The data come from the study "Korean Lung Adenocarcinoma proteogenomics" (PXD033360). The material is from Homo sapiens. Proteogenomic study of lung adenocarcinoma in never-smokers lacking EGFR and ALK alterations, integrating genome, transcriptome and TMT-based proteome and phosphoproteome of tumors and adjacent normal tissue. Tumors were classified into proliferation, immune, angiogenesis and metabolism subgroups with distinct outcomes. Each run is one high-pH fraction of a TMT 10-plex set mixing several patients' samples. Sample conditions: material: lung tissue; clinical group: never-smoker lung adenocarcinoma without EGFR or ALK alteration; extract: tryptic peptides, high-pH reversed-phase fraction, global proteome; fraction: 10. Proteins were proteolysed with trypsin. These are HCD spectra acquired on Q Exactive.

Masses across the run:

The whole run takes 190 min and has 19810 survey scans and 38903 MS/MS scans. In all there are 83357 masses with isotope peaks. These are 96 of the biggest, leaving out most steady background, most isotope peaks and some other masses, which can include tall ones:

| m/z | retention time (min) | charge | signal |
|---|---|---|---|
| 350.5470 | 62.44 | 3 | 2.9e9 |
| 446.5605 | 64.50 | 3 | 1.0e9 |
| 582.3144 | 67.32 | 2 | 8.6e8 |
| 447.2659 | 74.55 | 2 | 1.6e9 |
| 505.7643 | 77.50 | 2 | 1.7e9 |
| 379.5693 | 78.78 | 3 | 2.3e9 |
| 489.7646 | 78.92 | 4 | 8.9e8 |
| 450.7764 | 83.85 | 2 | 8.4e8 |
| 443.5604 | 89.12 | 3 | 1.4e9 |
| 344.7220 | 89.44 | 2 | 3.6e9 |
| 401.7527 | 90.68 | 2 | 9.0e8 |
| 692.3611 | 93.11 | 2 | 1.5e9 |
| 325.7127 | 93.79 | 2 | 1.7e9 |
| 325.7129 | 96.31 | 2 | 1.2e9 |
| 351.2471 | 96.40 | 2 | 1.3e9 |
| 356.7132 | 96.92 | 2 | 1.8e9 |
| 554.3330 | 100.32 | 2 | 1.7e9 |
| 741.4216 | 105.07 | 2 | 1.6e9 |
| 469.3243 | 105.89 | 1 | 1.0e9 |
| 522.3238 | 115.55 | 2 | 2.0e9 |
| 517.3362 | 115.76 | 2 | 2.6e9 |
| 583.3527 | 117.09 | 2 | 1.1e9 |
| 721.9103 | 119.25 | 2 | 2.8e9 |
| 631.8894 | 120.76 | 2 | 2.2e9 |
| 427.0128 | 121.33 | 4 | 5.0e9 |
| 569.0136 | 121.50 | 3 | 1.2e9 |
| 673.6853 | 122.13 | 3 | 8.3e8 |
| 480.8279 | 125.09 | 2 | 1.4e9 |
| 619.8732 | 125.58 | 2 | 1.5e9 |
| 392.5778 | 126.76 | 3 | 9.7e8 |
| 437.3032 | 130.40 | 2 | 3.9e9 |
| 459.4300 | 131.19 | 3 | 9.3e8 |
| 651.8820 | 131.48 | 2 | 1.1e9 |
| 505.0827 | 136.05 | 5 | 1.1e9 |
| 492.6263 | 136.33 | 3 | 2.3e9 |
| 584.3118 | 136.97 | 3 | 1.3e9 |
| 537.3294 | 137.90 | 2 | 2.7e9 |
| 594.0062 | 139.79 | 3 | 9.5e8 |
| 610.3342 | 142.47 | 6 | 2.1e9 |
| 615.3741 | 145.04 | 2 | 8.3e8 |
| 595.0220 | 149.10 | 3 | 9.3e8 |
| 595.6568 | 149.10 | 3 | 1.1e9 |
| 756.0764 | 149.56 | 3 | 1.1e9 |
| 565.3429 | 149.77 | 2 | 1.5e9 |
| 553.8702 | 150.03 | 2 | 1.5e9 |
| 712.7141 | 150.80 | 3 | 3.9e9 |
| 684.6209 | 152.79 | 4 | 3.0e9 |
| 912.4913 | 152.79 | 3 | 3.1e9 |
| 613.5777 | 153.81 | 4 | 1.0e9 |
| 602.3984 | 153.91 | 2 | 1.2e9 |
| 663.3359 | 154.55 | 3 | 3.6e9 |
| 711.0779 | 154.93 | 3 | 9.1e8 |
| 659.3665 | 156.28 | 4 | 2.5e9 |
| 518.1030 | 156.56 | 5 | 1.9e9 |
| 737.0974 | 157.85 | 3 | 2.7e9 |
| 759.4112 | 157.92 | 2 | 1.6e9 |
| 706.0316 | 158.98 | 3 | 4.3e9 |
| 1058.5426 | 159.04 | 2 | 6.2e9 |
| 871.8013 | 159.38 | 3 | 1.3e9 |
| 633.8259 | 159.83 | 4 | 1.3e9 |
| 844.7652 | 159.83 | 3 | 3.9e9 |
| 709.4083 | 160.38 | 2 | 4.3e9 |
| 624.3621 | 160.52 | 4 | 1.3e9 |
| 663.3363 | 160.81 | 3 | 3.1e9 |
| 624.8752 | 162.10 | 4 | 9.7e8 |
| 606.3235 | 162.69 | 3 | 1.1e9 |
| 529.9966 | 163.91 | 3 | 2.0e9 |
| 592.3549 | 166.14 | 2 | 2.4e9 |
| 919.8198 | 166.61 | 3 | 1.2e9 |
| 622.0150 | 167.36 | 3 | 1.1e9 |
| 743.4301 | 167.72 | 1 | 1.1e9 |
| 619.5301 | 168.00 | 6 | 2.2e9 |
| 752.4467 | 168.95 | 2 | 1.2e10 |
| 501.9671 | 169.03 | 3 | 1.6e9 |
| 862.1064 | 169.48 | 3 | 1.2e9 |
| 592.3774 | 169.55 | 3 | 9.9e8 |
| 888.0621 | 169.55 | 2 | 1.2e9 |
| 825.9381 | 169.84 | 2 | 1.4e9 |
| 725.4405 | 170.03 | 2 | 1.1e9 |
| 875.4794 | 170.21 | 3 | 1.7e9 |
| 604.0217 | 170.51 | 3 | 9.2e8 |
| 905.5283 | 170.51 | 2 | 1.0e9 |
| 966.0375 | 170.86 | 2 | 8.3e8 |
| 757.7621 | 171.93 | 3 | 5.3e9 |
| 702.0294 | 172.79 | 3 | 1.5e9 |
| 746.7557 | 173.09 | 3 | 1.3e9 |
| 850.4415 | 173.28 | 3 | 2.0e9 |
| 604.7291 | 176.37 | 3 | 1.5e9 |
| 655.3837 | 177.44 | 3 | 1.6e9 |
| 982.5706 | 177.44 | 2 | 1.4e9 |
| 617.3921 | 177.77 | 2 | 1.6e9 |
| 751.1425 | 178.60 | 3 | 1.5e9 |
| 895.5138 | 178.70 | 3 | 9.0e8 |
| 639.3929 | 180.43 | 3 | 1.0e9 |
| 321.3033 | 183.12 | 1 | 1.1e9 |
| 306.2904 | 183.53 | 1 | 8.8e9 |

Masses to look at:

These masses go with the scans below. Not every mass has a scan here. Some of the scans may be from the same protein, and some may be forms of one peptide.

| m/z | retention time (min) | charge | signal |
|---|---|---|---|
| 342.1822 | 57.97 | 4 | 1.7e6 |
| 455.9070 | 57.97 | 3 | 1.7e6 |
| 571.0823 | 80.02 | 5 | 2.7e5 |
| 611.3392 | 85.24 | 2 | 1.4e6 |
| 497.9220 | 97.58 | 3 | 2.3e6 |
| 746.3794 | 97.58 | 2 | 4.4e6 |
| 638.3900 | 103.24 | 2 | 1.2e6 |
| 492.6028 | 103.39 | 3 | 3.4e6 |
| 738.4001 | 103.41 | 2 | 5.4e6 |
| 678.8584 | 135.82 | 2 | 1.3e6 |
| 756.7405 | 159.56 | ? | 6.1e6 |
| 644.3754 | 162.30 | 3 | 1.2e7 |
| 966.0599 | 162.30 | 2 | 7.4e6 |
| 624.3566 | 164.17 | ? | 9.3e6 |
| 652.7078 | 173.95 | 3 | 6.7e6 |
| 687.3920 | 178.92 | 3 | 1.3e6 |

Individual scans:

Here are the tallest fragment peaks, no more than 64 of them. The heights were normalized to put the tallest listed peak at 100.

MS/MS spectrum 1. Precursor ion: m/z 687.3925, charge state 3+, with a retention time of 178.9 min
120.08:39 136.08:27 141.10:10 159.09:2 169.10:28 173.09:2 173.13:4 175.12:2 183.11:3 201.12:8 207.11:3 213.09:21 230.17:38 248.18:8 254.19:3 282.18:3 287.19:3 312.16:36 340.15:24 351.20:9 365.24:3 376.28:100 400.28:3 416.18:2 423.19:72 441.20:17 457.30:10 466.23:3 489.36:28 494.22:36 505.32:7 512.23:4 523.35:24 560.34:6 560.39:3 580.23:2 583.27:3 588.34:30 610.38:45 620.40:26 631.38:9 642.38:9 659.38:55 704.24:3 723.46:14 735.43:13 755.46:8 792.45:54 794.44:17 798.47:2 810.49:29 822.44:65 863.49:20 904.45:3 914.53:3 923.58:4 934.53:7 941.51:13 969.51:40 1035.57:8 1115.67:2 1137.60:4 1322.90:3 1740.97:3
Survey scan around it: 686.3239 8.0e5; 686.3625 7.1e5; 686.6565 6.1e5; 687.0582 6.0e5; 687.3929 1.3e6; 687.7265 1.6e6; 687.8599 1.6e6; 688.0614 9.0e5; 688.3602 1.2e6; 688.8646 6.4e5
Fragment annotation:
- 376.28: y1 +K[TMT6plex]
- 523.35: y2 +F
- 610.38: y3 +S
- 723.46: y4 +L
- 810.49: y5 +S
- 923.58: y6 +I
- 287.19: b1 +[TMT6plex]-G
- 400.28: b2 +L
- 457.30: b3 +G
- 588.34: b4 +M
- 659.38: b5 +A
- 822.44: b6 +Y
- 969.51: b7 +F
- 1137.60: b9 +PA
- 560.34: a4
- 631.38: a5
- 794.44: a6
- 941.51: a7
- 141.10: int(PA-CO)
- 169.10: int(PA)
- 173.13: int(IS-CO)
- 183.11: int(IS-H2O)
- 201.12: int(IS)
- 282.18: int(PAI)
- 120.08: imm F
- 136.08: imm Y
- 230.17: cleaved tag
Putative peptide: [TMT6plex]-GLGMAYFPAISLSFK[TMT6plex] (confidence 0.99)
Protein: E3 ubiquitin-protein ligase RNF123 (RNF123, Q5XPI4)

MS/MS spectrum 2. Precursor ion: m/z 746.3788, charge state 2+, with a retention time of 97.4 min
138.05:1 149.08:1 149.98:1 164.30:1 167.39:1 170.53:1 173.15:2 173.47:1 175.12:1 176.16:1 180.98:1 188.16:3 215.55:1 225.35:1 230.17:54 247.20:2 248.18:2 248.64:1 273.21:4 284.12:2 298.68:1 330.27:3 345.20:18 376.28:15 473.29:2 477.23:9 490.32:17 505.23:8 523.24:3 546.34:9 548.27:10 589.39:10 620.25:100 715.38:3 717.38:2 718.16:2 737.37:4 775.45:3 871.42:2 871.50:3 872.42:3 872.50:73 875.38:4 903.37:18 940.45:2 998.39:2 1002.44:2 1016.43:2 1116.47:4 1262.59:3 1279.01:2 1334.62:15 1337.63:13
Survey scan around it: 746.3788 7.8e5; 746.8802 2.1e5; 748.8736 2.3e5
Fragment annotation:
- 376.28: y1 +K[TMT6plex]
- 490.32: y2 +N
- 589.39: y3 +V
- 775.45: y5 +GE
- 872.50: y6 +P
- 345.20: b1 +[TMT6plex]-D
- 505.23: b2 +C[Carbamidomethyl]
- 620.25: b3 +D
- 903.37: b6 +PGE
- 1002.44: b7 +V
- 473.29: y2-NH3
- 477.23: a2
- 875.38: a6
- 737.37: precursor-H2O²⁺
- 284.12: int(PGE)
- 230.17: cleaved tag
Putative peptide: [TMT6plex]-DC[Carbamidomethyl]DPGEVNK[TMT6plex] (confidence 0.99)
Protein: Large ribosomal subunit protein mL39 (MRPL39, Q9NYK5)

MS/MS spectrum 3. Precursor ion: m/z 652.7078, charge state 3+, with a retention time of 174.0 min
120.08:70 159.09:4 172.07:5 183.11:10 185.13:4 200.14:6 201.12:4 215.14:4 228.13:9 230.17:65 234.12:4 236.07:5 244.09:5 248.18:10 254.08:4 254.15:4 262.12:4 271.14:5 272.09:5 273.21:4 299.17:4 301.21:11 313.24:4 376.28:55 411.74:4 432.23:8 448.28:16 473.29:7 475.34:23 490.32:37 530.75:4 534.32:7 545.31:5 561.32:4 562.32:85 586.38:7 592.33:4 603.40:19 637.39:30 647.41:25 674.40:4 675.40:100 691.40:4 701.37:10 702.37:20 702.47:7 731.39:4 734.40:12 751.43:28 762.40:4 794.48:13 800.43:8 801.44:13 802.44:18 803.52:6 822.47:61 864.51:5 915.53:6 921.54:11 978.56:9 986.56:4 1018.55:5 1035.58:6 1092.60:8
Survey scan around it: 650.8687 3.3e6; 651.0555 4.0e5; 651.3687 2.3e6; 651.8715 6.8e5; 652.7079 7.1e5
Fragment annotation:
- 376.28: y1 +K[TMT6plex]
- 490.32: y2 +N
- 637.39: y3 +F
- 751.43: y4 +N
- 864.51: y5 +L
- 1035.58: y7 +GN
- 301.21: b1 +[TMT6plex]-A
- 448.28: b2 +F
- 562.32: b3 +N
- 675.40: b4 +L
- 822.47: b5 +F
- 921.54: b6 +V
- 978.56: b7 +G
- 1092.60: b8 +N
- 473.29: y2-NH3
- 734.40: y4-NH3
- 1018.55: y7-NH3
- 273.21: a1
- 534.32: a3
- 647.41: a4
- 794.48: a5
- 172.07: int(GN)
- 200.14: int(NL-CO)
- 228.13: int(NL)
- 234.12: int(FN-CO)
- 262.12: int(FN)
- 271.14: int(VGN)
- 120.08: imm F
- 230.17: cleaved tag
Putative peptide: [TMT6plex]-AFNLFVGNLNFNK[TMT6plex] (confidence 0.99)
Protein: Nucleolin (NCL, P19338)

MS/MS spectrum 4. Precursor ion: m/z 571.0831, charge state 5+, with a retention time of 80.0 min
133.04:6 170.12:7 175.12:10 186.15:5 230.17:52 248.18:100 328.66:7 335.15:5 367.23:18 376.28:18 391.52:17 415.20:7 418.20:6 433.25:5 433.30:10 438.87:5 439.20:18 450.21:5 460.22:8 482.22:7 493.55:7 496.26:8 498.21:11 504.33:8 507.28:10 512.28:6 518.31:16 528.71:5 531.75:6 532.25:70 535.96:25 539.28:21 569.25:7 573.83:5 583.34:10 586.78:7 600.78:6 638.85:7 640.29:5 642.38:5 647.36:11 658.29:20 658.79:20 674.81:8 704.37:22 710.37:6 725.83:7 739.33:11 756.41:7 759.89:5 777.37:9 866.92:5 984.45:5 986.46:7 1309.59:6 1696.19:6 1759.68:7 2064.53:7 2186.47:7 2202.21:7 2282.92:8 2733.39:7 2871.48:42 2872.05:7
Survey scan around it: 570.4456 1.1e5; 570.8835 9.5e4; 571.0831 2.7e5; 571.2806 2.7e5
Fragment annotation: none made
Putative peptide: unknown

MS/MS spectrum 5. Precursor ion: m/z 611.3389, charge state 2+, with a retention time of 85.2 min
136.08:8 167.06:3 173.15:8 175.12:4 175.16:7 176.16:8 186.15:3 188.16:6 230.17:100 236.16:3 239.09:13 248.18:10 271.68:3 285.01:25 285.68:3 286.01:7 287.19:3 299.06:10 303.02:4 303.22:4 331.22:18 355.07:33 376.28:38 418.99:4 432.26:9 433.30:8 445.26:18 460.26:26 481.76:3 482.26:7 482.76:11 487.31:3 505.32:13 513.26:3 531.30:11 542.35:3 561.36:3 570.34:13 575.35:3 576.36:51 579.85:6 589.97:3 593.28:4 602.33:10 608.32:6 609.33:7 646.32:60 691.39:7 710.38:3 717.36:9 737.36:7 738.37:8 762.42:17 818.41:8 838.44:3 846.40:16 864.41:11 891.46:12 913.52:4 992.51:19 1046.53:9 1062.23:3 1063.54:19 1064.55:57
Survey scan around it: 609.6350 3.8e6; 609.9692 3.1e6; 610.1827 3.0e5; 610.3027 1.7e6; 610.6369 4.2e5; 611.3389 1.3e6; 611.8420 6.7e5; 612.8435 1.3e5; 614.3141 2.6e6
Fragment annotation:
- 376.28: y1 +K[TMT6plex]
- 505.32: y2 +E
- 576.36: y3 +A
- 691.39: y4 +D
- 762.42: y5 +A
- 891.46: y6 +E
- 331.22: b1 +[TMT6plex]-T
- 460.26: b2 +E
- 531.30: b3 +A
- 646.32: b4 +D
- 717.36: b5 +A
- 846.40: b6 +E
- 487.31: y2-H2O
- 303.22: a1
- 432.26: a2
- 818.41: a6
- 602.33: precursor-H2O²⁺
- 230.17: cleaved tag
Putative peptide: [TMT6plex]-TEADAEK[TMT6plex] (confidence 0.99)
Protein: Nucleolin (NCL, P19338)

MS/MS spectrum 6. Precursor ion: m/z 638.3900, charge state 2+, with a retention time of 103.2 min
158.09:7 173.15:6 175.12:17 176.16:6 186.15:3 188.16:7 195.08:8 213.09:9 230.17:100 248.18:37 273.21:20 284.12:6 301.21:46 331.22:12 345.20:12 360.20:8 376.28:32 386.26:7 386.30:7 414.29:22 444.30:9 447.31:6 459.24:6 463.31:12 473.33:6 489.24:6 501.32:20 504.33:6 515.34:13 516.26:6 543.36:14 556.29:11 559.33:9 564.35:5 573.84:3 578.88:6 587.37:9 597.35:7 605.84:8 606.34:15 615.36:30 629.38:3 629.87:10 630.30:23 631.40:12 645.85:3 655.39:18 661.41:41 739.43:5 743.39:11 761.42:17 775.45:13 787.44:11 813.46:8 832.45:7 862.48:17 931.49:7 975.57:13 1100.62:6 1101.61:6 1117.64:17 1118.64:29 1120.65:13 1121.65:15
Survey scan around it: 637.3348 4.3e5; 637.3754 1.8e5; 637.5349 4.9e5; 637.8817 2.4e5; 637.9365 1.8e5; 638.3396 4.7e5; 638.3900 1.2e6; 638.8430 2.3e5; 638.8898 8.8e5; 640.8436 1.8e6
Fragment annotation:
- 376.28: y1 +K[TMT6plex]
- 463.31: y2 +S
- 564.35: y3 +T
- 661.41: y4 +P
- 775.45: y5 +N
- 862.48: y6 +S
- 975.57: y7 +L
- 301.21: b1 +[TMT6plex]-A
- 414.29: b2 +L
- 501.32: b3 +S
- 615.36: b4 +N
- 813.46: b6 +PT
- 597.35: b4-H2O
- 273.21: a1
- 386.30: a2
- 473.33: a3
- 587.37: a4
- 629.38: precursor-H2O²⁺
- 629.87: precursor-NH3²⁺
- 230.17: cleaved tag
Putative peptide: [TMT6plex]-ALSNPTSK[TMT6plex] (confidence 0.99)
Protein: NADP-dependent malic enzyme (ME1, P48163) (or a close relative)

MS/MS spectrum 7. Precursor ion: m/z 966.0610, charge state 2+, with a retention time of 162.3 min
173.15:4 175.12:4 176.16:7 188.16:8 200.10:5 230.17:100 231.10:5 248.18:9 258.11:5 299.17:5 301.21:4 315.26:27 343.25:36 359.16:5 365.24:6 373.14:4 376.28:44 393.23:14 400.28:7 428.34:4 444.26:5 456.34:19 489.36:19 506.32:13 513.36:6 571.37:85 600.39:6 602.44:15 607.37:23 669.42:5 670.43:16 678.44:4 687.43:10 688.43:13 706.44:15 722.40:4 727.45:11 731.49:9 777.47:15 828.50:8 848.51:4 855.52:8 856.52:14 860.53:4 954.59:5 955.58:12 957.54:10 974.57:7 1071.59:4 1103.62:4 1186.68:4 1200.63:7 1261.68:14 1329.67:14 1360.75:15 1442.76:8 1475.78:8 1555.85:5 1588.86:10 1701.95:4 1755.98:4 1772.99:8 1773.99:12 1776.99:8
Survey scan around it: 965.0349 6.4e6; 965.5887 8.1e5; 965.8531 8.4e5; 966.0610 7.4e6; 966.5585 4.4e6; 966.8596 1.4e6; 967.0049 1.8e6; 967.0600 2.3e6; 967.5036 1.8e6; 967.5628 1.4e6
Fragment annotation:
- 376.28: y1 +K[TMT6plex]
- 489.36: y2 +L
- 602.44: y3 +L
- 731.49: y4 +E
- 860.53: y5 +E
- 974.57: y6 +N
- 1103.62: y7 +E
- 1261.68: y9 +GT
- 1360.75: y10 +V
- 1475.78: y11 +D
- 1588.86: y12 +L
- 343.25: b1 +[TMT6plex]-I
- 456.34: b2 +L
- 571.37: b3 +D
- 670.43: b4 +V
- 727.45: b5 +G
- 828.50: b6 +T
- 957.54: b7 +E
- 1071.59: b8 +N
- 1200.63: b9 +E
- 1329.67: b10 +E
- 1442.76: b11 +L
- 1555.85: b12 +L
- 315.26: a1
- 428.34: a2
- 231.10: int(TE)
- 373.14: int(ENE)
- 230.17: cleaved tag
Putative peptide: [TMT6plex]-ILDVGTENEELLK[TMT6plex] (confidence 0.99)
Protein: NADP-dependent malic enzyme (ME1, P48163)

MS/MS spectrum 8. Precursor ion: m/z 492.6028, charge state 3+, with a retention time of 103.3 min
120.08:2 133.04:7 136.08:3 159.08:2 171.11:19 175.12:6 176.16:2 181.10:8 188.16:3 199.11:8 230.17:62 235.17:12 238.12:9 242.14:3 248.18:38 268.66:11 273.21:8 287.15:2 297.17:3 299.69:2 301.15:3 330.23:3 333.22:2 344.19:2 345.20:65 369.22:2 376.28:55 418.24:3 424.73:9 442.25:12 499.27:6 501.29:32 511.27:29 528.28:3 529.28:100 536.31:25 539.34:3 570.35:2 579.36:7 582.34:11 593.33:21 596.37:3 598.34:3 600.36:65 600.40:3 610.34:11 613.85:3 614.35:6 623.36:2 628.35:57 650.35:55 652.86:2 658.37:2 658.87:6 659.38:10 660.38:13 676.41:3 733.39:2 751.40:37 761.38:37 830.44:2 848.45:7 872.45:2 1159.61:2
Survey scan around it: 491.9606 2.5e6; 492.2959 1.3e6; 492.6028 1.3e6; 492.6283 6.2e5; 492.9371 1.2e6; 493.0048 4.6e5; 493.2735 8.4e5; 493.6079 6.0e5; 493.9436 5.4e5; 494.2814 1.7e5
Fragment annotation:
- 376.28: y1 +K[TMT6plex]
- 536.31: y2 +C[Carbamidomethyl]
- 268.66: y2²⁺
- 593.33: y3 +G
- 297.17: y3²⁺
- 650.35: y4 +G
- 751.40: y5 +T
- 848.45: y6 +P
- 424.73: y6²⁺
- 345.20: b1 +[TMT6plex]-D
- 442.25: b2 +P
- 529.28: b3 +S
- 628.35: b4 +V
- 733.39: y5-H2O
- 830.44: y6-H2O
- 511.27: b3-H2O
- 610.34: b4-H2O
- 501.29: a3
- 600.36: a4
- 159.08: int(TG)
- 171.11: int(PT-CO)
- 181.10: int(PT-H2O)
- 199.11: int(PT)
- 133.04: imm C(cam)
- 230.17: cleaved tag
Putative peptide: [TMT6plex]-DPSVPTGGC[Carbamidomethyl]K[TMT6plex] (confidence 0.99)
Protein: Aldehyde dehydrogenase family 16 member A1 (ALDH16A1, Q8IZ83)

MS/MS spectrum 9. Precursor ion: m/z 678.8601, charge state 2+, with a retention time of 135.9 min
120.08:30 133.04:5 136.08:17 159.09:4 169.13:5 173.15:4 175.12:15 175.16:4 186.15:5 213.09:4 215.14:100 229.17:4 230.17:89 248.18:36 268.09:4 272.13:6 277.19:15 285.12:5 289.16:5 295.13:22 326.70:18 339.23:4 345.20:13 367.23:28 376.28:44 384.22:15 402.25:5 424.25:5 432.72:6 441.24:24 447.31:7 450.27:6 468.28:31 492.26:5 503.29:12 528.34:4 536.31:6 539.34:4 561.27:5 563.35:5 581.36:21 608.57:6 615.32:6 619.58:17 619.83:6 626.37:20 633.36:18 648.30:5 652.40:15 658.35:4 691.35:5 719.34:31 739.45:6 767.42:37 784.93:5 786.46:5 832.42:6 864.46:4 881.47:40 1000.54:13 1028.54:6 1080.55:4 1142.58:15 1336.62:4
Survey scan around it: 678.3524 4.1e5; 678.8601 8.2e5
Fragment annotation:
- 215.14: y2 +PV
- 367.23: b1 +[TMT6plex]-H
- 468.28: b2 +T
- 581.36: b3 +L
- 652.40: b4 +A
- 767.42: b5 +D
- 384.22: b5²⁺
- 881.47: b6 +N
- 441.24: b6²⁺
- 1028.54: b7 +F
- 1142.58: b8 +N
- 450.27: b2-H2O
- 563.35: b3-H2O
- 432.72: b6-NH3²⁺
- 339.23: a1
- 1000.54: a7
- 120.08: imm F
- 230.17: cleaved tag
Putative peptide: [TMT6plex]-HTLADNFNPV (confidence 0.99)
Protein: Cation-dependent mannose-6-phosphate receptor (M6PR, P20645)

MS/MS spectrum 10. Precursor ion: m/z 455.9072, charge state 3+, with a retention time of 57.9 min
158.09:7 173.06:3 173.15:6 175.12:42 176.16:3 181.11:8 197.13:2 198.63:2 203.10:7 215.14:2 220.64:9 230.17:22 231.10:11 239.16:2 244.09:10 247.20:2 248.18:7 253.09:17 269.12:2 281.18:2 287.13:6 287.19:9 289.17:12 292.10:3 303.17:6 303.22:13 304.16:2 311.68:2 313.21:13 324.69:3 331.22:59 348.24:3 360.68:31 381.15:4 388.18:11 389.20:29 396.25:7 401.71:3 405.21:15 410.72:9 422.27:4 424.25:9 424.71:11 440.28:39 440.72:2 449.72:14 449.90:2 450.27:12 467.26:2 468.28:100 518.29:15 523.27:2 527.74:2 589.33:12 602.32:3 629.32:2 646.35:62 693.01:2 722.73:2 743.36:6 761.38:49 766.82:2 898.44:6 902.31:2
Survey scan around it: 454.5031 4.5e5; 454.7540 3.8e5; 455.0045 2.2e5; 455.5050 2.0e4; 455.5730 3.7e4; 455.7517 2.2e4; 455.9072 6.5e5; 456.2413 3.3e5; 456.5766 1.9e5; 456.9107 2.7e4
Fragment annotation:
- 175.12: y1 +R
- 304.16: y2 +E
- 405.21: y3 +T
- 518.29: y4 +I
- 589.33: y5 +A
- 646.35: y6 +G
- 761.38: y7 +D
- 898.44: y8 +H
- 449.72: y8²⁺
- 331.22: b1 +[TMT6plex]-T
- 468.28: b2 +H
- 303.17: b3²⁺ +H
- 360.68: b4²⁺ +D
- 389.20: b5²⁺ +G
- 424.71: b6²⁺ +A
- 158.09: y1-NH3
- 287.13: y2-NH3
- 388.18: y3-NH3
- 629.32: y6-NH3
- 743.36: y7-H2O
- 440.72: y8-H2O²⁺
- 450.27: b2-H2O
- 303.22: a1
- 440.28: a2
- 449.90: precursor-H2O³⁺
- 173.06: int(DG)
- 197.13: int(IT-H2O)
- 203.10: int(TE-CO)
- 215.14: int(IT)
- 231.10: int(TE)
- 244.09: int(DGA)
- 253.09: int(HD)
- 381.15: int(HDGA)
- 230.17: cleaved tag
Putative peptide: [TMT6plex]-THHDGAITER (confidence 0.99)
Protein: Complement factor D (CFD, P00746)

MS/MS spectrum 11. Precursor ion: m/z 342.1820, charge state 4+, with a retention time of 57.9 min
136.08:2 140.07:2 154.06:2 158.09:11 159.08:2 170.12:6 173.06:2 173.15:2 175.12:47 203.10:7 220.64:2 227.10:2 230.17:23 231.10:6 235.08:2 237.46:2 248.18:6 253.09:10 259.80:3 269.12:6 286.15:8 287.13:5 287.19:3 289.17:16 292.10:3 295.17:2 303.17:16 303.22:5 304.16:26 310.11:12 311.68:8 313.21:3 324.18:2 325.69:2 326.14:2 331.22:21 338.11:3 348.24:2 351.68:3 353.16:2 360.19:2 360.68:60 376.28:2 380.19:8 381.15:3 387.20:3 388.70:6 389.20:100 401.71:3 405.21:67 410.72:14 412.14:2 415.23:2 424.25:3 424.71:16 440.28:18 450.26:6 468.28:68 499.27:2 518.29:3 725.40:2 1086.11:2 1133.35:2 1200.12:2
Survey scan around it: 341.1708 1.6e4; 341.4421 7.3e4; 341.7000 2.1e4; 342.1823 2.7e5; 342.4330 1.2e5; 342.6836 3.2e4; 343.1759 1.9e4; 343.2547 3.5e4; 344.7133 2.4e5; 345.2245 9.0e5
The same neutral mass as scan 10, in a different charge state and at about the same time. The peaks in common include that scan's b3²⁺, b4²⁺, b5²⁺, b6²⁺, y1, y2, y3 and y4.
Fragment annotation:
- 175.12: y1 +R
- 304.16: y2 +E
- 405.21: y3 +T
- 518.29: y4 +I
- 331.22: b1 +[TMT6plex]-T
- 468.28: b2 +H
- 303.17: b3²⁺ +H
- 360.68: b4²⁺ +D
- 389.20: b5²⁺ +G
- 259.80: b5³⁺
- 424.71: b6²⁺ +A
- 158.09: y1-NH3
- 286.15: y2-H2O
- 287.13: y2-NH3
- 387.20: y3-H2O
- 450.26: b2-H2O
- 351.68: b4-H2O²⁺
- 380.19: b5-H2O²⁺
- 303.22: a1
- 440.28: a2
- 173.06: int(DG)
- 203.10: int(TE-CO)
- 231.10: int(TE)
- 253.09: int(HD)
- 310.11: int(HDG)
- 381.15: int(HDGA)
- 230.17: cleaved tag
Putative peptide: [TMT6plex]-THHDGAITER (confidence 0.99)
Protein: Complement factor D (CFD, P00746)

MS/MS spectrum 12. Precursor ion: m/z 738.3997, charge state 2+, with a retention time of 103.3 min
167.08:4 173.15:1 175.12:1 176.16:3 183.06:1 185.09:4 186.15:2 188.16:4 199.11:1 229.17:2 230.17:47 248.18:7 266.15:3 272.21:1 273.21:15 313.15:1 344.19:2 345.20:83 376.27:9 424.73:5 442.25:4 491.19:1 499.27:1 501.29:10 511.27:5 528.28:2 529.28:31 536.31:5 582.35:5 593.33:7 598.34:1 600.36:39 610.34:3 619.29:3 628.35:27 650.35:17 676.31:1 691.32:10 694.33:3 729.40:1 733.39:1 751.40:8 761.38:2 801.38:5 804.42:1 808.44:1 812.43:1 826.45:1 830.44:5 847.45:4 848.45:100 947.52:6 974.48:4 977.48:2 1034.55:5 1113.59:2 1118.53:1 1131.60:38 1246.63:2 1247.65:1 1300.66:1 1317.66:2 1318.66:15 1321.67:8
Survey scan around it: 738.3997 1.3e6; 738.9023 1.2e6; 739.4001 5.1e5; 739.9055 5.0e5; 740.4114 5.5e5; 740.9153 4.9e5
Same neutral mass as scan 8, at another charge and at about the same time. Shared peaks include that scan's b4, y1, y2, y3, y4, y5, y6 and y6²⁺.
Fragment annotation:
- 376.27: y1 +K[TMT6plex]
- 536.31: y2 +C[Carbamidomethyl]
- 593.33: y3 +G
- 650.35: y4 +G
- 751.40: y5 +T
- 848.45: y6 +P
- 424.73: y6²⁺
- 947.52: y7 +V
- 1034.55: y8 +S
- 1131.60: y9 +P
- 345.20: b1 +[TMT6plex]-D
- 442.25: b2 +P
- 529.28: b3 +S
- 628.35: b4 +V
- 826.45: b6 +PT
- 733.39: y5-H2O
- 830.44: y6-H2O
- 1113.59: y9-H2O
- 511.27: b3-H2O
- 610.34: b4-H2O
- 808.44: b6-H2O
- 501.29: a3
- 600.36: a4
- 729.40: precursor-H2O²⁺
- 167.08: int(PS-H2O)
- 185.09: int(PS)
- 199.11: int(PT)
- 313.15: int(PTGG)
- 230.17: cleaved tag
Putative peptide: [TMT6plex]-DPSVPTGGC[Carbamidomethyl]K[TMT6plex] (confidence 0.99)
Protein: Aldehyde dehydrogenase family 16 member A1 (ALDH16A1, Q8IZ83)

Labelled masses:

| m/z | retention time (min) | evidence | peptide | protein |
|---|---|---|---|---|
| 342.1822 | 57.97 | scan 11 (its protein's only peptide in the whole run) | [TMT6plex]-THHDGAITER | CFD (rests on one peptide) |
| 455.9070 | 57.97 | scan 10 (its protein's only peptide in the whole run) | [TMT6plex]-THHDGAITER | CFD (rests on one peptide) |
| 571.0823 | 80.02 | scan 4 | not assigned | - |
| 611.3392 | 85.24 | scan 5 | [TMT6plex]-TEADAEK[TMT6plex] | NCL |
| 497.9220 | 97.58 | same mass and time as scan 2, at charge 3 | [TMT6plex]-DC[Carbamidomethyl]DPGEVNK[TMT6plex] | MRPL39 |
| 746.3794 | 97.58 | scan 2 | [TMT6plex]-DC[Carbamidomethyl]DPGEVNK[TMT6plex] | MRPL39 |
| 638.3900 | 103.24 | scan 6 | [TMT6plex]-ALSNPTSK[TMT6plex] | ME1 (or a close relative) |
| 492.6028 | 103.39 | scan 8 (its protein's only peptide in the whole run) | [TMT6plex]-DPSVPTGGC[Carbamidomethyl]K[TMT6plex] | ALDH16A1 (rests on one peptide) |
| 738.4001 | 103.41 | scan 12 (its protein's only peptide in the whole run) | [TMT6plex]-DPSVPTGGC[Carbamidomethyl]K[TMT6plex] | ALDH16A1 (rests on one peptide) |
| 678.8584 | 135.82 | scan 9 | [TMT6plex]-HTLADNFNPV | M6PR |
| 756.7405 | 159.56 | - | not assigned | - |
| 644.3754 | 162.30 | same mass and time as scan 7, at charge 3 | [TMT6plex]-ILDVGTENEELLK[TMT6plex] | ME1 |
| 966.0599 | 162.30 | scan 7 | [TMT6plex]-ILDVGTENEELLK[TMT6plex] | ME1 |
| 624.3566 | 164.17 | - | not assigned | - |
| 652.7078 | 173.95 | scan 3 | [TMT6plex]-AFNLFVGNLNFNK[TMT6plex] | NCL |
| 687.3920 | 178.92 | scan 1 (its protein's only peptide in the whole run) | [TMT6plex]-GLGMAYFPAISLSFK[TMT6plex] | RNF123 (rests on one peptide) |

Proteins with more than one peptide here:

- Scans 3 and 5: 2 peptides of Nucleolin (NCL, P19338). These scans cover residues 306-318 and 438-444 of its 710 residues.
- Scans 6 and 7: 2 peptides of NADP-dependent malic enzyme (ME1, P48163). These scans cover residues 192-204 and 405-412 of its 572 residues. 1 of the peptides could also come from a close relative.